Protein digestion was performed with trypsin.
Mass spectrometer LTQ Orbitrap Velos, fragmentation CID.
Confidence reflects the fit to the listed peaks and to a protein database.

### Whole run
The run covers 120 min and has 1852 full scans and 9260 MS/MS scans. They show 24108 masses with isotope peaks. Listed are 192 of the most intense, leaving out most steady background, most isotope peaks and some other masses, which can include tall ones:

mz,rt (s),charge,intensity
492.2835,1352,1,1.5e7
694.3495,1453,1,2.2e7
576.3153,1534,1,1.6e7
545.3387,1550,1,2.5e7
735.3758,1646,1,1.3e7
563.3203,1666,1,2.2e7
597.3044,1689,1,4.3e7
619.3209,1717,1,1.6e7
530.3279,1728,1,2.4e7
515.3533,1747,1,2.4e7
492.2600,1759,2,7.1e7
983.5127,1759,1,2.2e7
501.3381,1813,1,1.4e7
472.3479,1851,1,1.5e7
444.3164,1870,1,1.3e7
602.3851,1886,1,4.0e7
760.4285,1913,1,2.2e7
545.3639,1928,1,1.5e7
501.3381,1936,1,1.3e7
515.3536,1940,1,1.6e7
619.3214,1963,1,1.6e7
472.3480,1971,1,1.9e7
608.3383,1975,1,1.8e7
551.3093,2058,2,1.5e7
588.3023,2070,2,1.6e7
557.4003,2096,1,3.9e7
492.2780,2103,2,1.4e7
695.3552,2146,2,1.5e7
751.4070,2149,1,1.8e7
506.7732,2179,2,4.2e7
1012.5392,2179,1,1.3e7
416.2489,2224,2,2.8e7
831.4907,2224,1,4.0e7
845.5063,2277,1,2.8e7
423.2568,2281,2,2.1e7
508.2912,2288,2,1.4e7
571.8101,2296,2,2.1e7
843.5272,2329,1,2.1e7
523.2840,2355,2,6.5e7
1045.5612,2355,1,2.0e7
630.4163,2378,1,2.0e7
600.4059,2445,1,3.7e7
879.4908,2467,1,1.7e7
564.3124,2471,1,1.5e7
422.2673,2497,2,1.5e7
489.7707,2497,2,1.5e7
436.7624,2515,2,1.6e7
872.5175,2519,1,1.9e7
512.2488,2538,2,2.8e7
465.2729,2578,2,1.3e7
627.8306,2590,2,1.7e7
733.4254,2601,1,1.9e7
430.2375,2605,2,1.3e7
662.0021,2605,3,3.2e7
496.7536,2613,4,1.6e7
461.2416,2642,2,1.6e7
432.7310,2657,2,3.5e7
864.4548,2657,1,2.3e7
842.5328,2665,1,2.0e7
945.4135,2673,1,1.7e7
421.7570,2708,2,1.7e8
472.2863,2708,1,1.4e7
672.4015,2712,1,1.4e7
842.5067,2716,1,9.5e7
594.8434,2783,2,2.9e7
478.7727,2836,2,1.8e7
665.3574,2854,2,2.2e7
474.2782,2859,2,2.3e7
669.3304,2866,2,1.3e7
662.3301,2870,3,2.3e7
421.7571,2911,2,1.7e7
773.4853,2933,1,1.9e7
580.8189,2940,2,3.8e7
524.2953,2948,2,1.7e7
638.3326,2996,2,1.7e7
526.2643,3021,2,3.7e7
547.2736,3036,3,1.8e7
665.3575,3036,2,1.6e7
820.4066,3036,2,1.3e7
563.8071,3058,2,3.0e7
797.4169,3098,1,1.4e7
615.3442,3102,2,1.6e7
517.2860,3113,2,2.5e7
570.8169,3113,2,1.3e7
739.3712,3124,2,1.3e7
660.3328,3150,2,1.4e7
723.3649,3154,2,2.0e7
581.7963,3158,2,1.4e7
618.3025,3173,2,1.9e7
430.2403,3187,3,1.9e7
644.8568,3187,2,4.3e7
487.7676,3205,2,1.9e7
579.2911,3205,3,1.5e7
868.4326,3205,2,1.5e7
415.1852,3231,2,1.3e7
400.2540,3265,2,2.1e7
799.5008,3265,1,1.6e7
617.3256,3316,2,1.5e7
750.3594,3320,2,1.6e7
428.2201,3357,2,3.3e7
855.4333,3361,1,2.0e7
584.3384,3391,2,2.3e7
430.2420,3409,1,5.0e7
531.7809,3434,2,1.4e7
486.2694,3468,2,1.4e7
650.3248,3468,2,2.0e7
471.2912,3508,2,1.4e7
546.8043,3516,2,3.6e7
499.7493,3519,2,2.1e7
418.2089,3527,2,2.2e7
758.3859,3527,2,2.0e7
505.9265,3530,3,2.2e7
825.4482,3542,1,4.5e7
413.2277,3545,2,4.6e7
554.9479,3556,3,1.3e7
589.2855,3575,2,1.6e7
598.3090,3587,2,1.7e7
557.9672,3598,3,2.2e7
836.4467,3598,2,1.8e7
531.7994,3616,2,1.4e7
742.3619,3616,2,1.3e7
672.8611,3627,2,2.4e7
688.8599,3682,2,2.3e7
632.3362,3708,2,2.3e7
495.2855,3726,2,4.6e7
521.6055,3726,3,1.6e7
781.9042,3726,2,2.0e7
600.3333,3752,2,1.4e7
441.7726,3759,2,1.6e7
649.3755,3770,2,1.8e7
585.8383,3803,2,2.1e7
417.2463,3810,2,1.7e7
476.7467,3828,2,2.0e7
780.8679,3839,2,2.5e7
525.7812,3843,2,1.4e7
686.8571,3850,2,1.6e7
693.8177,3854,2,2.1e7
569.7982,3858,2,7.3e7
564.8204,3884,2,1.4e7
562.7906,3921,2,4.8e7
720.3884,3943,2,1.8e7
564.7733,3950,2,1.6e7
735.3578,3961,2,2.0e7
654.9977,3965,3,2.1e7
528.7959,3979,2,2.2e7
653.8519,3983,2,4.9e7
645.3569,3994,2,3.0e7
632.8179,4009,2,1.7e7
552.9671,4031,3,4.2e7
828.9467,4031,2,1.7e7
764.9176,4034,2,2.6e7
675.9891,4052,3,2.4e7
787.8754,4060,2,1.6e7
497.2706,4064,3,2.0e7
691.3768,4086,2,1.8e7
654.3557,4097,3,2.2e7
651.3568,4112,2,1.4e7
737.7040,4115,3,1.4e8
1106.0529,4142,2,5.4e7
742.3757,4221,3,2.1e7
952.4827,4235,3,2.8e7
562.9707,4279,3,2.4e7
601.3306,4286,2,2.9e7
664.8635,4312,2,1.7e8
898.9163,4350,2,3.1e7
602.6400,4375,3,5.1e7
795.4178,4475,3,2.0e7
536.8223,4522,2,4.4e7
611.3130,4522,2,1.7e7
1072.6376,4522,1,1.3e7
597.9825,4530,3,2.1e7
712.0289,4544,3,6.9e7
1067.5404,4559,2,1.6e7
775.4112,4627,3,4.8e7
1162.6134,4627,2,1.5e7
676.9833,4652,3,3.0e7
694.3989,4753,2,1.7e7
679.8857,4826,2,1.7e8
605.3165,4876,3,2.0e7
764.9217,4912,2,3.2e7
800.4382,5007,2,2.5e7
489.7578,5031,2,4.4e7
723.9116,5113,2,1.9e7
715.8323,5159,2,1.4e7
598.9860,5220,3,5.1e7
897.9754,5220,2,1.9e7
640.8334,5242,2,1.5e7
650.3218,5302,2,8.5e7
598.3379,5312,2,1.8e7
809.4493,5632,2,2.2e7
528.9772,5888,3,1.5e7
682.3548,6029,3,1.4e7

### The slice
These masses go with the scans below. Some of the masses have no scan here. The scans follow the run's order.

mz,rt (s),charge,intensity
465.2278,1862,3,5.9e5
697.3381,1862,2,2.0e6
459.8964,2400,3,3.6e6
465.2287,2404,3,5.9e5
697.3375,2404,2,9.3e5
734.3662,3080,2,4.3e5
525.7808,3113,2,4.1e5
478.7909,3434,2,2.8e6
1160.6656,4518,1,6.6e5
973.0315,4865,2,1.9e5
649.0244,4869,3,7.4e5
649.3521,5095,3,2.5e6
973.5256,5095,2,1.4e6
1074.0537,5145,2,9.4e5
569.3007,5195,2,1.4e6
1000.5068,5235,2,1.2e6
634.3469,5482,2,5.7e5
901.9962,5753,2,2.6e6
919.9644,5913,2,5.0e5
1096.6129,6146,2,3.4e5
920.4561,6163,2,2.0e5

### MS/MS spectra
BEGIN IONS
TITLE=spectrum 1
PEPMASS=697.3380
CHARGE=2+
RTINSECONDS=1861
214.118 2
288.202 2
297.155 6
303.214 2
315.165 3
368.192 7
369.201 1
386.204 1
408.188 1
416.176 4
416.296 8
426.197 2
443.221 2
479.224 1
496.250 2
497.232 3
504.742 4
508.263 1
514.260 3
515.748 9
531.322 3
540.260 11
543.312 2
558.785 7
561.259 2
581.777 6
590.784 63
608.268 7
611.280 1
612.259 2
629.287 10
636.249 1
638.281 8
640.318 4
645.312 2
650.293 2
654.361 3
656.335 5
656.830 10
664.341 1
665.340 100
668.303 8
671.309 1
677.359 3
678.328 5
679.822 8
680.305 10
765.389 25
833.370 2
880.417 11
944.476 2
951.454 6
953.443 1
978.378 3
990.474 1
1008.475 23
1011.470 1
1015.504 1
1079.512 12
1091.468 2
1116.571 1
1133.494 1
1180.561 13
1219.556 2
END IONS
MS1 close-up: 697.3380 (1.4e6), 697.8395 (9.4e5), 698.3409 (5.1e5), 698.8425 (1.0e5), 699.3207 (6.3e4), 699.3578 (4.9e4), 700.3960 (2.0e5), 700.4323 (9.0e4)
What it could be:
* NVTAGAN[Deamidated]SM[Oxidation]DIKR (prob. 0.99)
Ions assigned:
* 665.34 = prec-CH4SO²⁺
* 590.78 = y11²⁺
* 765.39 = y6
* 1008.48 = y9
* 1180.56 = y11
* 1079.51 = y10
* 880.42 = y7
* 540.26 = y10²⁺
* 629.29 = b7
* 416.30 = y3
* 558.79 = y11-CH4SO²⁺
* 368.19 = b4-H2O
* 297.16 = b3-H2O
* 581.78 = y11-H2O²⁺
* 951.45 = y8
* 640.32 = y12²⁺
* 504.74 = y9²⁺
* 531.32 = y4
* 978.38 = b10
* 514.26 = b6
* 497.23 = b6-NH3
* 315.17 = b3
* 944.48 = y9-CH4SO
* 1091.47 = b11
* 303.21 = y2
* 612.26 = b7-NH3
* 443.22 = b5
* 1219.56 = b12
* 214.12 = b2
* 496.25 = b6-H2O
* 426.20 = b5-NH3
* 386.20 = b4
* 990.47 = y9-H2O
* 611.28 = b7-H2O
* 508.26 = y10-CH4SO²⁺

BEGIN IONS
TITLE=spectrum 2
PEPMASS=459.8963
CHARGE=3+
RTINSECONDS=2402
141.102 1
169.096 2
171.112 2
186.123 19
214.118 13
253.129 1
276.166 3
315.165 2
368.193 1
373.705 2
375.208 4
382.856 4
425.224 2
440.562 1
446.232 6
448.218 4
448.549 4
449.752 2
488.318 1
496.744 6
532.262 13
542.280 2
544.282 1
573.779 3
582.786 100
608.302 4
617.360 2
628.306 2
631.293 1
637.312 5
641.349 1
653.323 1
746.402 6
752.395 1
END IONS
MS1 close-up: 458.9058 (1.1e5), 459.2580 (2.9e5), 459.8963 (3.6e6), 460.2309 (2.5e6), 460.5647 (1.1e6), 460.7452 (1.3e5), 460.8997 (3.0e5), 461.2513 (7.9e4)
Compared with scan 1, the neutral mass is about 15.99 Da lighter. Shared peaks include that scan's b2 and b3. Moved by the same mass, divided by the ion's charge: that scan's y9²⁺ to 496.74, y10²⁺ to 532.26, y11²⁺ to 582.79.
What it could be:
* NVTAGAN[Deamidated]SMDIKR (prob. 0.70)
Ions assigned:
* 582.79 = y11²⁺
* 186.12 = a2
* 532.26 = y10²⁺
* 214.12 = b2
* 496.74 = y9²⁺
* 573.78 = y11-H2O²⁺
* 315.17 = b3
* 368.19 = b4-H2O

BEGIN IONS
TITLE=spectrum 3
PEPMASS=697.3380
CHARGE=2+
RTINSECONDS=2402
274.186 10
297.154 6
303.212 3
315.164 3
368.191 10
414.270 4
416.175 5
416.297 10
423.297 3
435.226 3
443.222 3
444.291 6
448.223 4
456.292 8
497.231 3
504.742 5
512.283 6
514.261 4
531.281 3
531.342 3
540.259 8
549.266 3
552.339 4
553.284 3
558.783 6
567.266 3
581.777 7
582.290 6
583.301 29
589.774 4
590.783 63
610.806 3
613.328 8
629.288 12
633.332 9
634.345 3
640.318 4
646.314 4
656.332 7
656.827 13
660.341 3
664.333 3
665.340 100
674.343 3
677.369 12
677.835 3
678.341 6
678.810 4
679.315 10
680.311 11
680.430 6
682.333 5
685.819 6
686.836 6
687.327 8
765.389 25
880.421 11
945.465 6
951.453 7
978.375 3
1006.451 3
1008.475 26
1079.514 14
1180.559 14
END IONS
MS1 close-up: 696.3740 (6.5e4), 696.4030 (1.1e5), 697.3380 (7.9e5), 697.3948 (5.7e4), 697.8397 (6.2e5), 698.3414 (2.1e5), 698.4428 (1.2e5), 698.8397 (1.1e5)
The same precursor as scan 1, but 9 min later. Recurring here: that scan's y8, y9, y9²⁺, y10, y10²⁺, y11, y11²⁺ and y12²⁺.
What it could be:
* NVTAGAN[Deamidated]SM[Oxidation]DIKR (prob. 0.99)
Ions assigned:
* 665.34 = prec-CH4SO²⁺
* 590.78 = y11²⁺
* 1008.48 = y9
* 765.39 = y6
* 1180.56 = y11
* 1079.51 = y10
* 629.29 = b7
* 880.42 = y7
* 368.19 = b4-H2O
* 416.30 = y3
* 540.26 = y10²⁺
* 951.45 = y8
* 581.78 = y11-H2O²⁺
* 558.78 = y11-CH4SO²⁺
* 297.15 = b3-H2O
* 504.74 = y9²⁺
* 514.26 = b6
* 640.32 = y12²⁺
* 497.23 = b6-NH3
* 660.34 = y5-H2O
* 315.16 = b3
* 978.38 = b10
* 303.21 = y2
* 443.22 = b5

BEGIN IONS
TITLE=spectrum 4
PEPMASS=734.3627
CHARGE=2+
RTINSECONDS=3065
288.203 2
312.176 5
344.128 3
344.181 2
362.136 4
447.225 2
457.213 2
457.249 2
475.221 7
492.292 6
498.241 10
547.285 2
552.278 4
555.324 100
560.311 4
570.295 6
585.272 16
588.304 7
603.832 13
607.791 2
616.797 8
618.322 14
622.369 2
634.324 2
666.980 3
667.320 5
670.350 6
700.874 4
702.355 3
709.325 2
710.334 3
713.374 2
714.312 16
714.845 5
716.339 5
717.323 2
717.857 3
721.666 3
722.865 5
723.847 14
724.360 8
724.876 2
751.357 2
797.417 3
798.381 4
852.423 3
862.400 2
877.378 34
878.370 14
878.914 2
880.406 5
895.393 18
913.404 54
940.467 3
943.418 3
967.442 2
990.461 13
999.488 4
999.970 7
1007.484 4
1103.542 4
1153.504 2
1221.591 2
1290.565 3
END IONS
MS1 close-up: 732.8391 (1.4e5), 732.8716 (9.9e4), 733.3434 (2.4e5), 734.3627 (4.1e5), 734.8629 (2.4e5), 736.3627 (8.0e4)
What it could be:
* EAFLEHADPPVSR (prob. 0.90)
Ions assigned:
* 555.32 = y5
* 913.40 = b8
* 895.39 = b8-H2O
* 990.46 = y9-NH3
* 724.36 = y7-NH3
* 670.35 = y6
* 552.28 = y10-NH3²⁺
* 1007.48 = y9
* 1103.54 = y10-NH3
* 798.38 = b7
* 634.32 = y11²⁺
* 709.33 = b6-H2O

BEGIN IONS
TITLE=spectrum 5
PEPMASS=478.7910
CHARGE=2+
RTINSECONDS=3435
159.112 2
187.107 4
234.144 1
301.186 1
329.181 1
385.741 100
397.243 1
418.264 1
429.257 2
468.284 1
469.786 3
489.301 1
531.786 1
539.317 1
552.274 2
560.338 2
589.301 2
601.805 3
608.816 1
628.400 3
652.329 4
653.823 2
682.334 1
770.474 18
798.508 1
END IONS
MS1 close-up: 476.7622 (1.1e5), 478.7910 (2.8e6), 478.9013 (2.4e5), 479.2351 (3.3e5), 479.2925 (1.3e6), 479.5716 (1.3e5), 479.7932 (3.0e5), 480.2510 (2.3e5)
What it could be:
* VSPIAAALSK (prob. 0.99)
Ions assigned:
* 385.74 = y8²⁺
* 770.47 = y8
* 187.11 = b2
* 469.79 = prec-H2O²⁺
* 560.34 = y6
* 429.26 = y9²⁺
* 159.11 = a2
* 489.30 = y5
* 468.28 = b5
* 397.24 = b4
* 539.32 = b6
* 418.26 = y4
* 234.14 = y2

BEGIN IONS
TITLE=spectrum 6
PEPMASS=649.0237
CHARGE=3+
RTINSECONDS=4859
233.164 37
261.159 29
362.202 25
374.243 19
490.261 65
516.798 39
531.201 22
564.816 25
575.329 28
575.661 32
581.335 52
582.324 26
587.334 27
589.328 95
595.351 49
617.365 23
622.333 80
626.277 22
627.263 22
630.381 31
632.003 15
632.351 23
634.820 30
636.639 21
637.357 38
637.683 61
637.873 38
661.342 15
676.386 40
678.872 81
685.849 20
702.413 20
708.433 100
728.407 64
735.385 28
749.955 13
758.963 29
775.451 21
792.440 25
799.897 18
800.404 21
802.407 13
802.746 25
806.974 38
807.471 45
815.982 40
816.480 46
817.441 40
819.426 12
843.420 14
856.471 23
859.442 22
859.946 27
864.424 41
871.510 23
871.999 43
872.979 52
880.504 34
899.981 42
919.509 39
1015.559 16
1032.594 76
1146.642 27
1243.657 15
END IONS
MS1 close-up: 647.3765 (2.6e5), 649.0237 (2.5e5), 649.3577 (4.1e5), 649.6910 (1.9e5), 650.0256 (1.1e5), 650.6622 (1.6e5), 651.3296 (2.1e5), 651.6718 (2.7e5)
What it could be:
* SLEEAKPIFLDIVQQSK (prob. 0.99)
Ions assigned:
* 589.33 = y5
* 678.87 = b12²⁺
* 622.33 = b11²⁺
* 490.26 = y4
* 728.41 = b13²⁺
* 872.98 = y15²⁺
* 899.98 = b16²⁺
* 817.44 = y7
* 587.33 = y10-NH3²⁺
* 564.82 = b10²⁺
* 362.20 = y3
* 792.44 = b14²⁺
* 856.47 = b15²⁺
* 702.41 = y6
* 374.24 = int. IFL
* 1243.66 = b11

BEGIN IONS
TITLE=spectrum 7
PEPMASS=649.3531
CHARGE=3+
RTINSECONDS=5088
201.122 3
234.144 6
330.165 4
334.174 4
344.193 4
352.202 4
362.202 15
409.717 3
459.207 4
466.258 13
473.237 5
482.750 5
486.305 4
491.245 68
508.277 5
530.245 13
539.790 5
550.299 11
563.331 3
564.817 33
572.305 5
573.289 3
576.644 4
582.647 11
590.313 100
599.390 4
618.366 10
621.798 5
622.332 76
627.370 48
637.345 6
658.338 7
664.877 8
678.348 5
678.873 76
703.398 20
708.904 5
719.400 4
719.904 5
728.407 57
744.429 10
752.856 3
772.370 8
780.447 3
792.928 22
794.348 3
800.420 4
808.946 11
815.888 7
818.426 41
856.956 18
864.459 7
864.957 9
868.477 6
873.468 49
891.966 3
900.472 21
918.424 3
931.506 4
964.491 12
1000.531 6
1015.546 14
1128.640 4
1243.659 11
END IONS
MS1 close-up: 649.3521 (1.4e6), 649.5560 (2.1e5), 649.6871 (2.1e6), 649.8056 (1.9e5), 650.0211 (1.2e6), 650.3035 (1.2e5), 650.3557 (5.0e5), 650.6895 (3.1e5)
Compared with scan 6, the neutral mass is about 0.99 Da heavier. The peaks in common include scan 6's b10²⁺, b11, b11²⁺, b12²⁺, b13²⁺ and y3. Moved by the same mass, divided by the ion's charge: that scan's b14²⁺ to 792.93, b15²⁺ to 856.96, b16²⁺ to 900.47, y4 to 491.25, y5 to 590.31.
What it could be:
* SLEEAKPIFLDIVQ[Deamidated]QSK (prob. 0.99)
Ions assigned:
* 590.31 = y5
* 678.87 = b12²⁺
* 622.33 = b11²⁺
* 491.25 = y4
* 728.41 = b13²⁺
* 873.47 = y15²⁺
* 818.43 = y7
* 564.82 = b10²⁺
* 792.93 = b14²⁺
* 900.47 = b16²⁺
* 703.40 = y6
* 856.96 = b15²⁺
* 362.20 = y3
* 1015.55 = b9
* 530.25 = b5
* 466.26 = y8²⁺
* 582.65 = y15³⁺
* 1243.66 = b11
* 808.95 = y14²⁺
* 744.43 = y13²⁺
* 864.96 = y15-NH3²⁺
* 658.34 = b6
* 864.46 = y15-H2O²⁺
* 234.14 = y2
* 868.48 = b8
* 572.31 = y5-H2O
* 708.90 = y12²⁺
* 473.24 = y4-H2O
* 719.90 = b13-H2O²⁺ M+1
* 508.28 = b9²⁺
* 539.79 = y9²⁺
* 800.42 = y7-H2O
* 344.19 = y3-H2O
* 931.51 = y8
* 459.21 = b4
* 719.40 = b13-H2O²⁺
* 330.17 = b3
* 352.20 = y6²⁺
* 486.31 = int. KPIF
* 891.97 = b16-NH3²⁺
* 201.12 = b2
* 573.29 = y5-NH3
* 409.72 = y7²⁺

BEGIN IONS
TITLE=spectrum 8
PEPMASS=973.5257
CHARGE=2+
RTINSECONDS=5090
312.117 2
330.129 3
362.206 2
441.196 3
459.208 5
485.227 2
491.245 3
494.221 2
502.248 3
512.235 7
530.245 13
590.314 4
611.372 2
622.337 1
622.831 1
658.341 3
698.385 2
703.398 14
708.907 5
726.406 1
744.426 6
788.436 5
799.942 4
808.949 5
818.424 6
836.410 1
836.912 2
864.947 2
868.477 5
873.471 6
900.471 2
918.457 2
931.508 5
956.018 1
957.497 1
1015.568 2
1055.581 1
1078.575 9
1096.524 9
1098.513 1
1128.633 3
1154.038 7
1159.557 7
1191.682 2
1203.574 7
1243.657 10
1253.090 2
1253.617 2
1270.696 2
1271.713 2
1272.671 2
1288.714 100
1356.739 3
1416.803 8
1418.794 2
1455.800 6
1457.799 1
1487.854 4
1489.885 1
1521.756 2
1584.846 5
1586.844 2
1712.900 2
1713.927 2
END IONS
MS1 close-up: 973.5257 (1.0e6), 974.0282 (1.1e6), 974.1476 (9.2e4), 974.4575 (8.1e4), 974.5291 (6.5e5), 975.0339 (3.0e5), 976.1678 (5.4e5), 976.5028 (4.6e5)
Same neutral mass as scan 7, at another charge and at about the same time. The peaks in common include that scan's y5, y6, y7, y8, y12²⁺, y13²⁺, y14²⁺ and y15²⁺.
What it could be:
* SLEEAKPIFLDIVQ[Deamidated]QSK (prob. 0.98)
Ions assigned:
* 1288.71 = y11
* 703.40 = y6
* 530.25 = b5
* 1243.66 = b11
* 1078.58 = y9
* 1416.80 = y12
* 512.24 = b5-H2O
* 873.47 = y15²⁺
* 1455.80 = b13
* 744.43 = y13²⁺
* 818.42 = y7
* 868.48 = b8
* 1584.85 = b14
* 708.91 = y12²⁺
* 808.95 = y14²⁺
* 459.21 = b4
* 931.51 = y8
* 1487.85 = y13
* 590.31 = y5
* 799.94 = y14-H2O²⁺
* 491.25 = y4
* 1128.63 = b10
* 441.20 = b4-H2O
* 1356.74 = b12
* 658.34 = b6
* 330.13 = int. EEA
* 502.25 = a5
* 900.47 = b16²⁺
* 1270.70 = y11-H2O
* 312.12 = int. EEA-H2O
* 1712.90 = b15
* 864.95 = y15-NH3²⁺
* 362.21 = y3
* 622.34 = b11²⁺

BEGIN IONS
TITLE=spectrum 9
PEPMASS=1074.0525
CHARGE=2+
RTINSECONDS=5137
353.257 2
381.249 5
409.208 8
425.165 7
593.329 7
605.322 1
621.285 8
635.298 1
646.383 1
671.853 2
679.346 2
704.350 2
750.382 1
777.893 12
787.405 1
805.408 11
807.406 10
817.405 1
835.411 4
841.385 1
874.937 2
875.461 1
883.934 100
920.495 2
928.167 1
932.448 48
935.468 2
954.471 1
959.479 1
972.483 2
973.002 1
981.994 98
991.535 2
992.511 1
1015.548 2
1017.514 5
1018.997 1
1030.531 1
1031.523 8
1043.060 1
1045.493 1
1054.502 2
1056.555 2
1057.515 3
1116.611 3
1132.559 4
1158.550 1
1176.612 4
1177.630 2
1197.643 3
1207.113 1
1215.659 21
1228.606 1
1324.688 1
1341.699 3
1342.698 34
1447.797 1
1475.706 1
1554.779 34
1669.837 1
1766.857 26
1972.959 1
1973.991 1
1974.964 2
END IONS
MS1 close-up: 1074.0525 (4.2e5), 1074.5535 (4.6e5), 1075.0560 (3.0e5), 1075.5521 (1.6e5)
What it could be:
* IAPVPDPDPLTVPMSELEAR (prob. 0.99)
Ions assigned:
* 883.93 = y16²⁺
* 981.99 = y18²⁺
* 932.45 = y8
* 1554.78 = y14
* 1342.70 = y12
* 1766.86 = y16
* 1215.66 = b12
* 777.89 = y14²⁺
* 805.41 = b8
* 409.21 = int. PVPD
* 1031.52 = y9
* 621.29 = int. PVPDPD
* 593.33 = b6
* 425.17 = int. PDPD
* 1017.51 = y19²⁺
* 381.25 = b4
* 1132.56 = y10
* 1197.64 = b12-H2O
* 1015.55 = b10
* 671.85 = y12²⁺
* 874.94 = y16-H2O²⁺
* 704.35 = y6
* 787.41 = b8-H2O
* 1324.69 = y12-H2O
* 635.30 = int. PDPDPL

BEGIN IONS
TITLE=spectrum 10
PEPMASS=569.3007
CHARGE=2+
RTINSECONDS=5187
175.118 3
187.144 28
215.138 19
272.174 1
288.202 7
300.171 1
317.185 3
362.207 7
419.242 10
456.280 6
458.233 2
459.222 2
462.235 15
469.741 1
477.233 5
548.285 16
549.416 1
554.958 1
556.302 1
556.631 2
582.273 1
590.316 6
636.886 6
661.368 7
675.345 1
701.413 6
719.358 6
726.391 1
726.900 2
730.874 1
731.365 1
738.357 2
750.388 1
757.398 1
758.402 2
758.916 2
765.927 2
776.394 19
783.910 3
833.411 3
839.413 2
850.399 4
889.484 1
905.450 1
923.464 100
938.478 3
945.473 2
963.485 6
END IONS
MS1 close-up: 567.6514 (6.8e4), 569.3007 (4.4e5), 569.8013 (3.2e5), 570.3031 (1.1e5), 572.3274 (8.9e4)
What it could be:
* TLFDLEMIR (prob. 0.99)
Ions assigned:
* 923.46 = y7
* 187.14 = a2
* 215.14 = b2
* 776.39 = y6
* 548.29 = y4
* 462.24 = y7²⁺
* 419.24 = y3
* 661.37 = y5
* 362.21 = b3
* 288.20 = y2
* 963.49 = b8
* 590.32 = b5
* 719.36 = b6
* 477.23 = b4
* 850.40 = b7
* 175.12 = y1
* 945.47 = b8-H2O
* 459.22 = b4-H2O
* 905.45 = y7-H2O

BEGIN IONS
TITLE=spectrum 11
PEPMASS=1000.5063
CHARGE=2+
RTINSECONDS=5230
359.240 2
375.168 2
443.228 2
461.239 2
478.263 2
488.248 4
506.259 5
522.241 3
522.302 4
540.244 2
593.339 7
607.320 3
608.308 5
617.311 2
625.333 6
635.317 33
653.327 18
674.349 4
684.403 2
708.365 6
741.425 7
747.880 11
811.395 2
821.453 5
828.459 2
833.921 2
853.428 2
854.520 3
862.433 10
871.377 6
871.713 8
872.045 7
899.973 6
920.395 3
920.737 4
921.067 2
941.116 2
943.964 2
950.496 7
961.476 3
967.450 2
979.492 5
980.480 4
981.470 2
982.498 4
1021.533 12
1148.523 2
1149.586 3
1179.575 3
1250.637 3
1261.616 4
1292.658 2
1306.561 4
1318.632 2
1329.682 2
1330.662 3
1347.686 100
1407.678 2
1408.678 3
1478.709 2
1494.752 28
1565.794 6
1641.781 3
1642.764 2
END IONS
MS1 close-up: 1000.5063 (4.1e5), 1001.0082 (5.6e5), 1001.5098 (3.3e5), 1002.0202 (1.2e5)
What it could be:
* IYGTAFPTQAELDAYLAR (prob. 0.99)
Ions assigned:
* 1347.69 = y12
* 635.32 = b6-H2O
* 1494.75 = y13
* 653.33 = b6
* 1021.53 = y9
* 747.88 = y13²⁺
* 862.43 = y16²⁺
* 593.34 = y5
* 950.50 = y8
* 625.33 = a6
* 1565.79 = y14
* 708.37 = y6
* 506.26 = b5
* 821.45 = y7
* 979.49 = b9
* 522.30 = y4
* 674.35 = y12²⁺
* 488.25 = b5-H2O
* 1641.78 = b15
* 1330.66 = y12-NH3
* 1149.59 = y10
* 1250.64 = y11
* 961.48 = b9-H2O
* 1179.58 = b11
* 1408.68 = b13 M+1
* 359.24 = y3
* 1407.68 = b13
* 853.43 = y16-H2O²⁺
* 943.96 = y17²⁺
* 1329.68 = y12-H2O
* 478.26 = a5
* 1292.66 = b12
* 833.92 = y15²⁺
* 1478.71 = b14
* 617.31 = y11-NH3²⁺

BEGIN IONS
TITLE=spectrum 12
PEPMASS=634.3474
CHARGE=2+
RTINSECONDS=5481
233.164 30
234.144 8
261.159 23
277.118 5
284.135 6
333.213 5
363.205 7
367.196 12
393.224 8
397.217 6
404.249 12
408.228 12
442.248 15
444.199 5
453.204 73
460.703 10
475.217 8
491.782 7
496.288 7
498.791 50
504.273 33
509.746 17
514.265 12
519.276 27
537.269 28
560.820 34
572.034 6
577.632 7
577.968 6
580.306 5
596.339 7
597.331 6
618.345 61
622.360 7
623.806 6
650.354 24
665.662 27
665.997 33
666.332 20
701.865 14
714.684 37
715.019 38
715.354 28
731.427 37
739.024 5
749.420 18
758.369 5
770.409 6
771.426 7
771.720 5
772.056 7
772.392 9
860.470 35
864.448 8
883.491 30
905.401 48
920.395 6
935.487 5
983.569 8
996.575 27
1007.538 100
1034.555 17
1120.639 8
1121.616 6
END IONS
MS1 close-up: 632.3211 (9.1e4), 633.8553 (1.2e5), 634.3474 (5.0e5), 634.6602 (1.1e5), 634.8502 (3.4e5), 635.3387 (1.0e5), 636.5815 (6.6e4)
What it could be:
* FLFEIVDAVSK (prob. 0.99)
Ions assigned:
* 1007.54 = y9
* 618.35 = y6
* 731.43 = y7
* 860.47 = y8
* 560.82 = y10²⁺
* 504.27 = y9²⁺
* 233.16 = a2
* 537.27 = b4
* 519.28 = y5
* 650.35 = b5
* 261.16 = b2
* 749.42 = b6
* 1034.56 = b9
* 404.25 = y4
* 408.23 = b3
* 234.14 = y2
* 864.45 = b7
* 622.36 = a5
* 935.49 = b8
* 333.21 = y3
* 277.12 = int. FE

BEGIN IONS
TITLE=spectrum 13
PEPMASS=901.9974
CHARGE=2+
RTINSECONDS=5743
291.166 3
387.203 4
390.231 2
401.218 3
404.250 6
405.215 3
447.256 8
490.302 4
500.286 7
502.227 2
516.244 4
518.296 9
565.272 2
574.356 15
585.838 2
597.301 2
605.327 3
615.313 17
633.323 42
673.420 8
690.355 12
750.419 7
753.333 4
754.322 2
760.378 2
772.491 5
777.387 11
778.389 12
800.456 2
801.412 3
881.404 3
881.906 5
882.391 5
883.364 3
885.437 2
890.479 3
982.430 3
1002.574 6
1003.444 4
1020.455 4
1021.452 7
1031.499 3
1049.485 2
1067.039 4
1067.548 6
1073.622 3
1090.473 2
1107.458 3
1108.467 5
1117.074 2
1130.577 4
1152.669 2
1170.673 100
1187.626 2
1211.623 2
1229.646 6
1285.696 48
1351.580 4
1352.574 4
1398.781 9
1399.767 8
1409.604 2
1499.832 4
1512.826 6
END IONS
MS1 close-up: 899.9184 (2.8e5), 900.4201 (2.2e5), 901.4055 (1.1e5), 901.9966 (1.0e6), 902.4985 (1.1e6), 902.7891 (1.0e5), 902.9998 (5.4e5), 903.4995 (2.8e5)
What it could be:
* FGVTLDPATEVVGLIGSK (prob. 0.99)
Ions assigned:
* 1170.67 = y12
* 1285.70 = y13
* 633.32 = b6
* 615.31 = b6-H2O
* 574.36 = y6
* 518.30 = b5
* 1398.78 = y14
* 673.42 = y7
* 500.29 = b5-H2O
* 750.42 = y15²⁺
* 1512.83 = b15
* 404.25 = y4
* 1229.65 = b12
* 1002.57 = y10
* 772.49 = y8
* 490.30 = a5
* 1130.58 = b11
* 387.20 = b4-H2O
* 1499.83 = y15
* 291.17 = y3
* 1073.62 = y11
* 1031.50 = b10
* 801.41 = b8
* 405.22 = b4
* 605.33 = a6
* 1152.67 = y12-H2O
* 585.84 = y12²⁺
* 1211.62 = b12-H2O

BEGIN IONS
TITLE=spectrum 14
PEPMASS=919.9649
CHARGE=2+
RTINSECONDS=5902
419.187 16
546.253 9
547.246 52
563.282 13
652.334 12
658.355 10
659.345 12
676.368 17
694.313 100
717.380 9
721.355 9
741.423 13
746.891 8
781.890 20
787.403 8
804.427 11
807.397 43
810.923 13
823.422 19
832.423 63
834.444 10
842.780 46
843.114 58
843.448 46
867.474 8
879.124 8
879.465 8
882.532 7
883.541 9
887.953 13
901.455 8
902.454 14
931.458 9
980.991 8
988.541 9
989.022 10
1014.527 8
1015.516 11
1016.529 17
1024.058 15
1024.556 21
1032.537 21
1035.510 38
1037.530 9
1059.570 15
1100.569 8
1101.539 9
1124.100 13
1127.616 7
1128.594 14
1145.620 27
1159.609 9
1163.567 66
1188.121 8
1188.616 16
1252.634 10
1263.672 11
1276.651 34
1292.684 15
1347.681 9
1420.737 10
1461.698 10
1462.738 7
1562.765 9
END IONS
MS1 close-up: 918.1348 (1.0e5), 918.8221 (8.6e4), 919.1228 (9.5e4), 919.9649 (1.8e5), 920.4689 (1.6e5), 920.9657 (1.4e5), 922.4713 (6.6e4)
What it could be:
* YLTNAIQDLLFQEDR (prob. 0.99)
Ions assigned:
* 694.31 = y5
* 1163.57 = y9
* 547.25 = y4
* 807.40 = y6
* 1035.51 = y8
* 1276.65 = y10
* 1145.62 = b10
* 1032.54 = b9
* 781.89 = y13²⁺
* 676.37 = b6
* 419.19 = y3
* 1292.68 = b11
* 1128.59 = b10-NH3
* 563.28 = b5
* 659.35 = b6-NH3
* 1015.52 = b9-NH3
* 804.43 = b7
* 1420.74 = b12
* 658.36 = b6-H2O
* 1347.68 = y11
* 1562.77 = y13
* 546.25 = b5-NH3
* 1014.53 = b9-H2O
* 787.40 = b7-NH3
* 1127.62 = b10-H2O

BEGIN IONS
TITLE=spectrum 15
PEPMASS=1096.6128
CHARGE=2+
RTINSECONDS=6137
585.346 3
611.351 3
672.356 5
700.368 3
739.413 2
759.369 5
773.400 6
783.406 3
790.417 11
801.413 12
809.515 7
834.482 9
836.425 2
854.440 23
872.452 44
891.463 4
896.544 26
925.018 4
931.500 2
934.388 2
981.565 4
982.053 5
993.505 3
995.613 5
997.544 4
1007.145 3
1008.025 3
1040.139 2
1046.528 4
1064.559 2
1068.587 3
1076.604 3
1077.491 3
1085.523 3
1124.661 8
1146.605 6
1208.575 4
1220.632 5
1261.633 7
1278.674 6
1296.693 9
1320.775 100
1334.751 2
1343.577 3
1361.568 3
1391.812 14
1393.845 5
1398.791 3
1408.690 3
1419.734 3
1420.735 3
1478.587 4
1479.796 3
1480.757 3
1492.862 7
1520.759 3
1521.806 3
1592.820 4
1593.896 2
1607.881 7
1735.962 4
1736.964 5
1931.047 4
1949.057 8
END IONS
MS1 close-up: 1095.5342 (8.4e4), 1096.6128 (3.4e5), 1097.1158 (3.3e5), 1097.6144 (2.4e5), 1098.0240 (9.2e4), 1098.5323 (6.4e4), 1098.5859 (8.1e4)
What it could be:
* MVLLGADTAPVQ[Deamidated]VSPLQ[Deamidated]LIPK (prob. 0.99)
Ions assigned:
* 1320.78 = y12
* 872.45 = b9
* 896.54 = y8
* 854.44 = b9-H2O
* 1391.81 = y13
* 801.41 = b8
* 1296.69 = b13
* 1949.06 = b19
* 1124.66 = y10
* 809.52 = y7
* 1492.86 = y14
* 1607.88 = y15
* 1278.67 = b13-H2O
* 995.61 = y9
* 1736.96 = y17 M+1
* 981.57 = y19²⁺
* 925.02 = y18²⁺
* 1931.05 = b19-H2O
* 1735.96 = y17
* 700.37 = b7
* 1480.76 = b15
* 585.35 = b6
* 1068.59 = b11
* 783.41 = b8-H2O

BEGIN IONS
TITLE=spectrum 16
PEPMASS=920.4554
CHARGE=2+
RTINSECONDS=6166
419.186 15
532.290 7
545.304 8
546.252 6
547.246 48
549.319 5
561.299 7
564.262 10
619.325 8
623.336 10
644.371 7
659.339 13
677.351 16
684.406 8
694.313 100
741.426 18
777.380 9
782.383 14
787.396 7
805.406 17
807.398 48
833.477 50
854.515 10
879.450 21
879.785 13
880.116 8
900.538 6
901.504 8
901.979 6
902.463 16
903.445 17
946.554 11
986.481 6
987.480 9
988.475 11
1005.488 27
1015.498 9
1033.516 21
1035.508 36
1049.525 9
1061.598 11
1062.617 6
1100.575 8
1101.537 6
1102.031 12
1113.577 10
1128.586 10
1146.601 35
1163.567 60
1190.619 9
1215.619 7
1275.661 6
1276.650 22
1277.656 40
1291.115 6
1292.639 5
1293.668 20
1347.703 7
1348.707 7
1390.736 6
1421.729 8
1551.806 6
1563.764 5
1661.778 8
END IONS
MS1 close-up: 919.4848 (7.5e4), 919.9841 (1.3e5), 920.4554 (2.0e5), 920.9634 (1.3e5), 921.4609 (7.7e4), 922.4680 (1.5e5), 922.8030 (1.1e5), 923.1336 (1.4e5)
Relative to scan 14, the neutral mass is about 0.98 Da heavier. Shared peaks include that scan's y3, y4, y5, y6, y8, y9 and y10. Shifted by that mass: that scan's b5 to 564.26, b6 to 677.35, b7 to 805.41, b9 to 1033.52, b10 to 1146.60.
What it could be:
* YLTN[Deamidated]AIQDLLFQEDR (prob. 0.98)
Ions assigned:
* 694.31 = y5
* 1163.57 = y9
* 807.40 = y6
* 547.25 = y4
* 1035.51 = y8
* 1146.60 = b10
* 1276.65 = y10
* 1033.52 = b9
* 1293.67 = b11
* 805.41 = b7
* 902.46 = y7-H2O
* 677.35 = b6
* 419.19 = y3
* 782.38 = y13²⁺
* 659.34 = b6-H2O
* 1128.59 = b10-H2O
* 564.26 = b5
* 1015.50 = b9-H2O
* 1421.73 = b12
* 787.40 = b7-H2O
* 546.25 = b5-H2O
* 1275.66 = b11-H2O
* 1563.76 = y13

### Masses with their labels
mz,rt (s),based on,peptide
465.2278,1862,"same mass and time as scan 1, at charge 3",NVTAGAN[Deamidated]SM[Oxidation]DIKR
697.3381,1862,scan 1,NVTAGAN[Deamidated]SM[Oxidation]DIKR
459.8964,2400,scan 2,NVTAGAN[Deamidated]SMDIKR (uncertain)
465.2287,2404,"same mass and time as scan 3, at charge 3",NVTAGAN[Deamidated]SM[Oxidation]DIKR
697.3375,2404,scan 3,NVTAGAN[Deamidated]SM[Oxidation]DIKR
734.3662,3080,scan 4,EAFLEHADPPVSR
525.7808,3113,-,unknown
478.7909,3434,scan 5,VSPIAAALSK
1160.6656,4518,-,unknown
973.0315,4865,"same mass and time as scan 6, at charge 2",SLEEAKPIFLDIVQQSK
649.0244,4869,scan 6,SLEEAKPIFLDIVQQSK
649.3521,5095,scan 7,SLEEAKPIFLDIVQ[Deamidated]QSK
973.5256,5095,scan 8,SLEEAKPIFLDIVQ[Deamidated]QSK
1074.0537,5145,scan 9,IAPVPDPDPLTVPMSELEAR
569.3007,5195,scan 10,TLFDLEMIR
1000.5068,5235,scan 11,IYGTAFPTQAELDAYLAR
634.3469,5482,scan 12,FLFEIVDAVSK
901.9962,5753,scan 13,FGVTLDPATEVVGLIGSK
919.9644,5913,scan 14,YLTNAIQDLLFQEDR
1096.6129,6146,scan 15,MVLLGADTAPVQ[Deamidated]VSPLQ[Deamidated]LIPK
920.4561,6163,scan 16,YLTN[Deamidated]AIQDLLFQEDR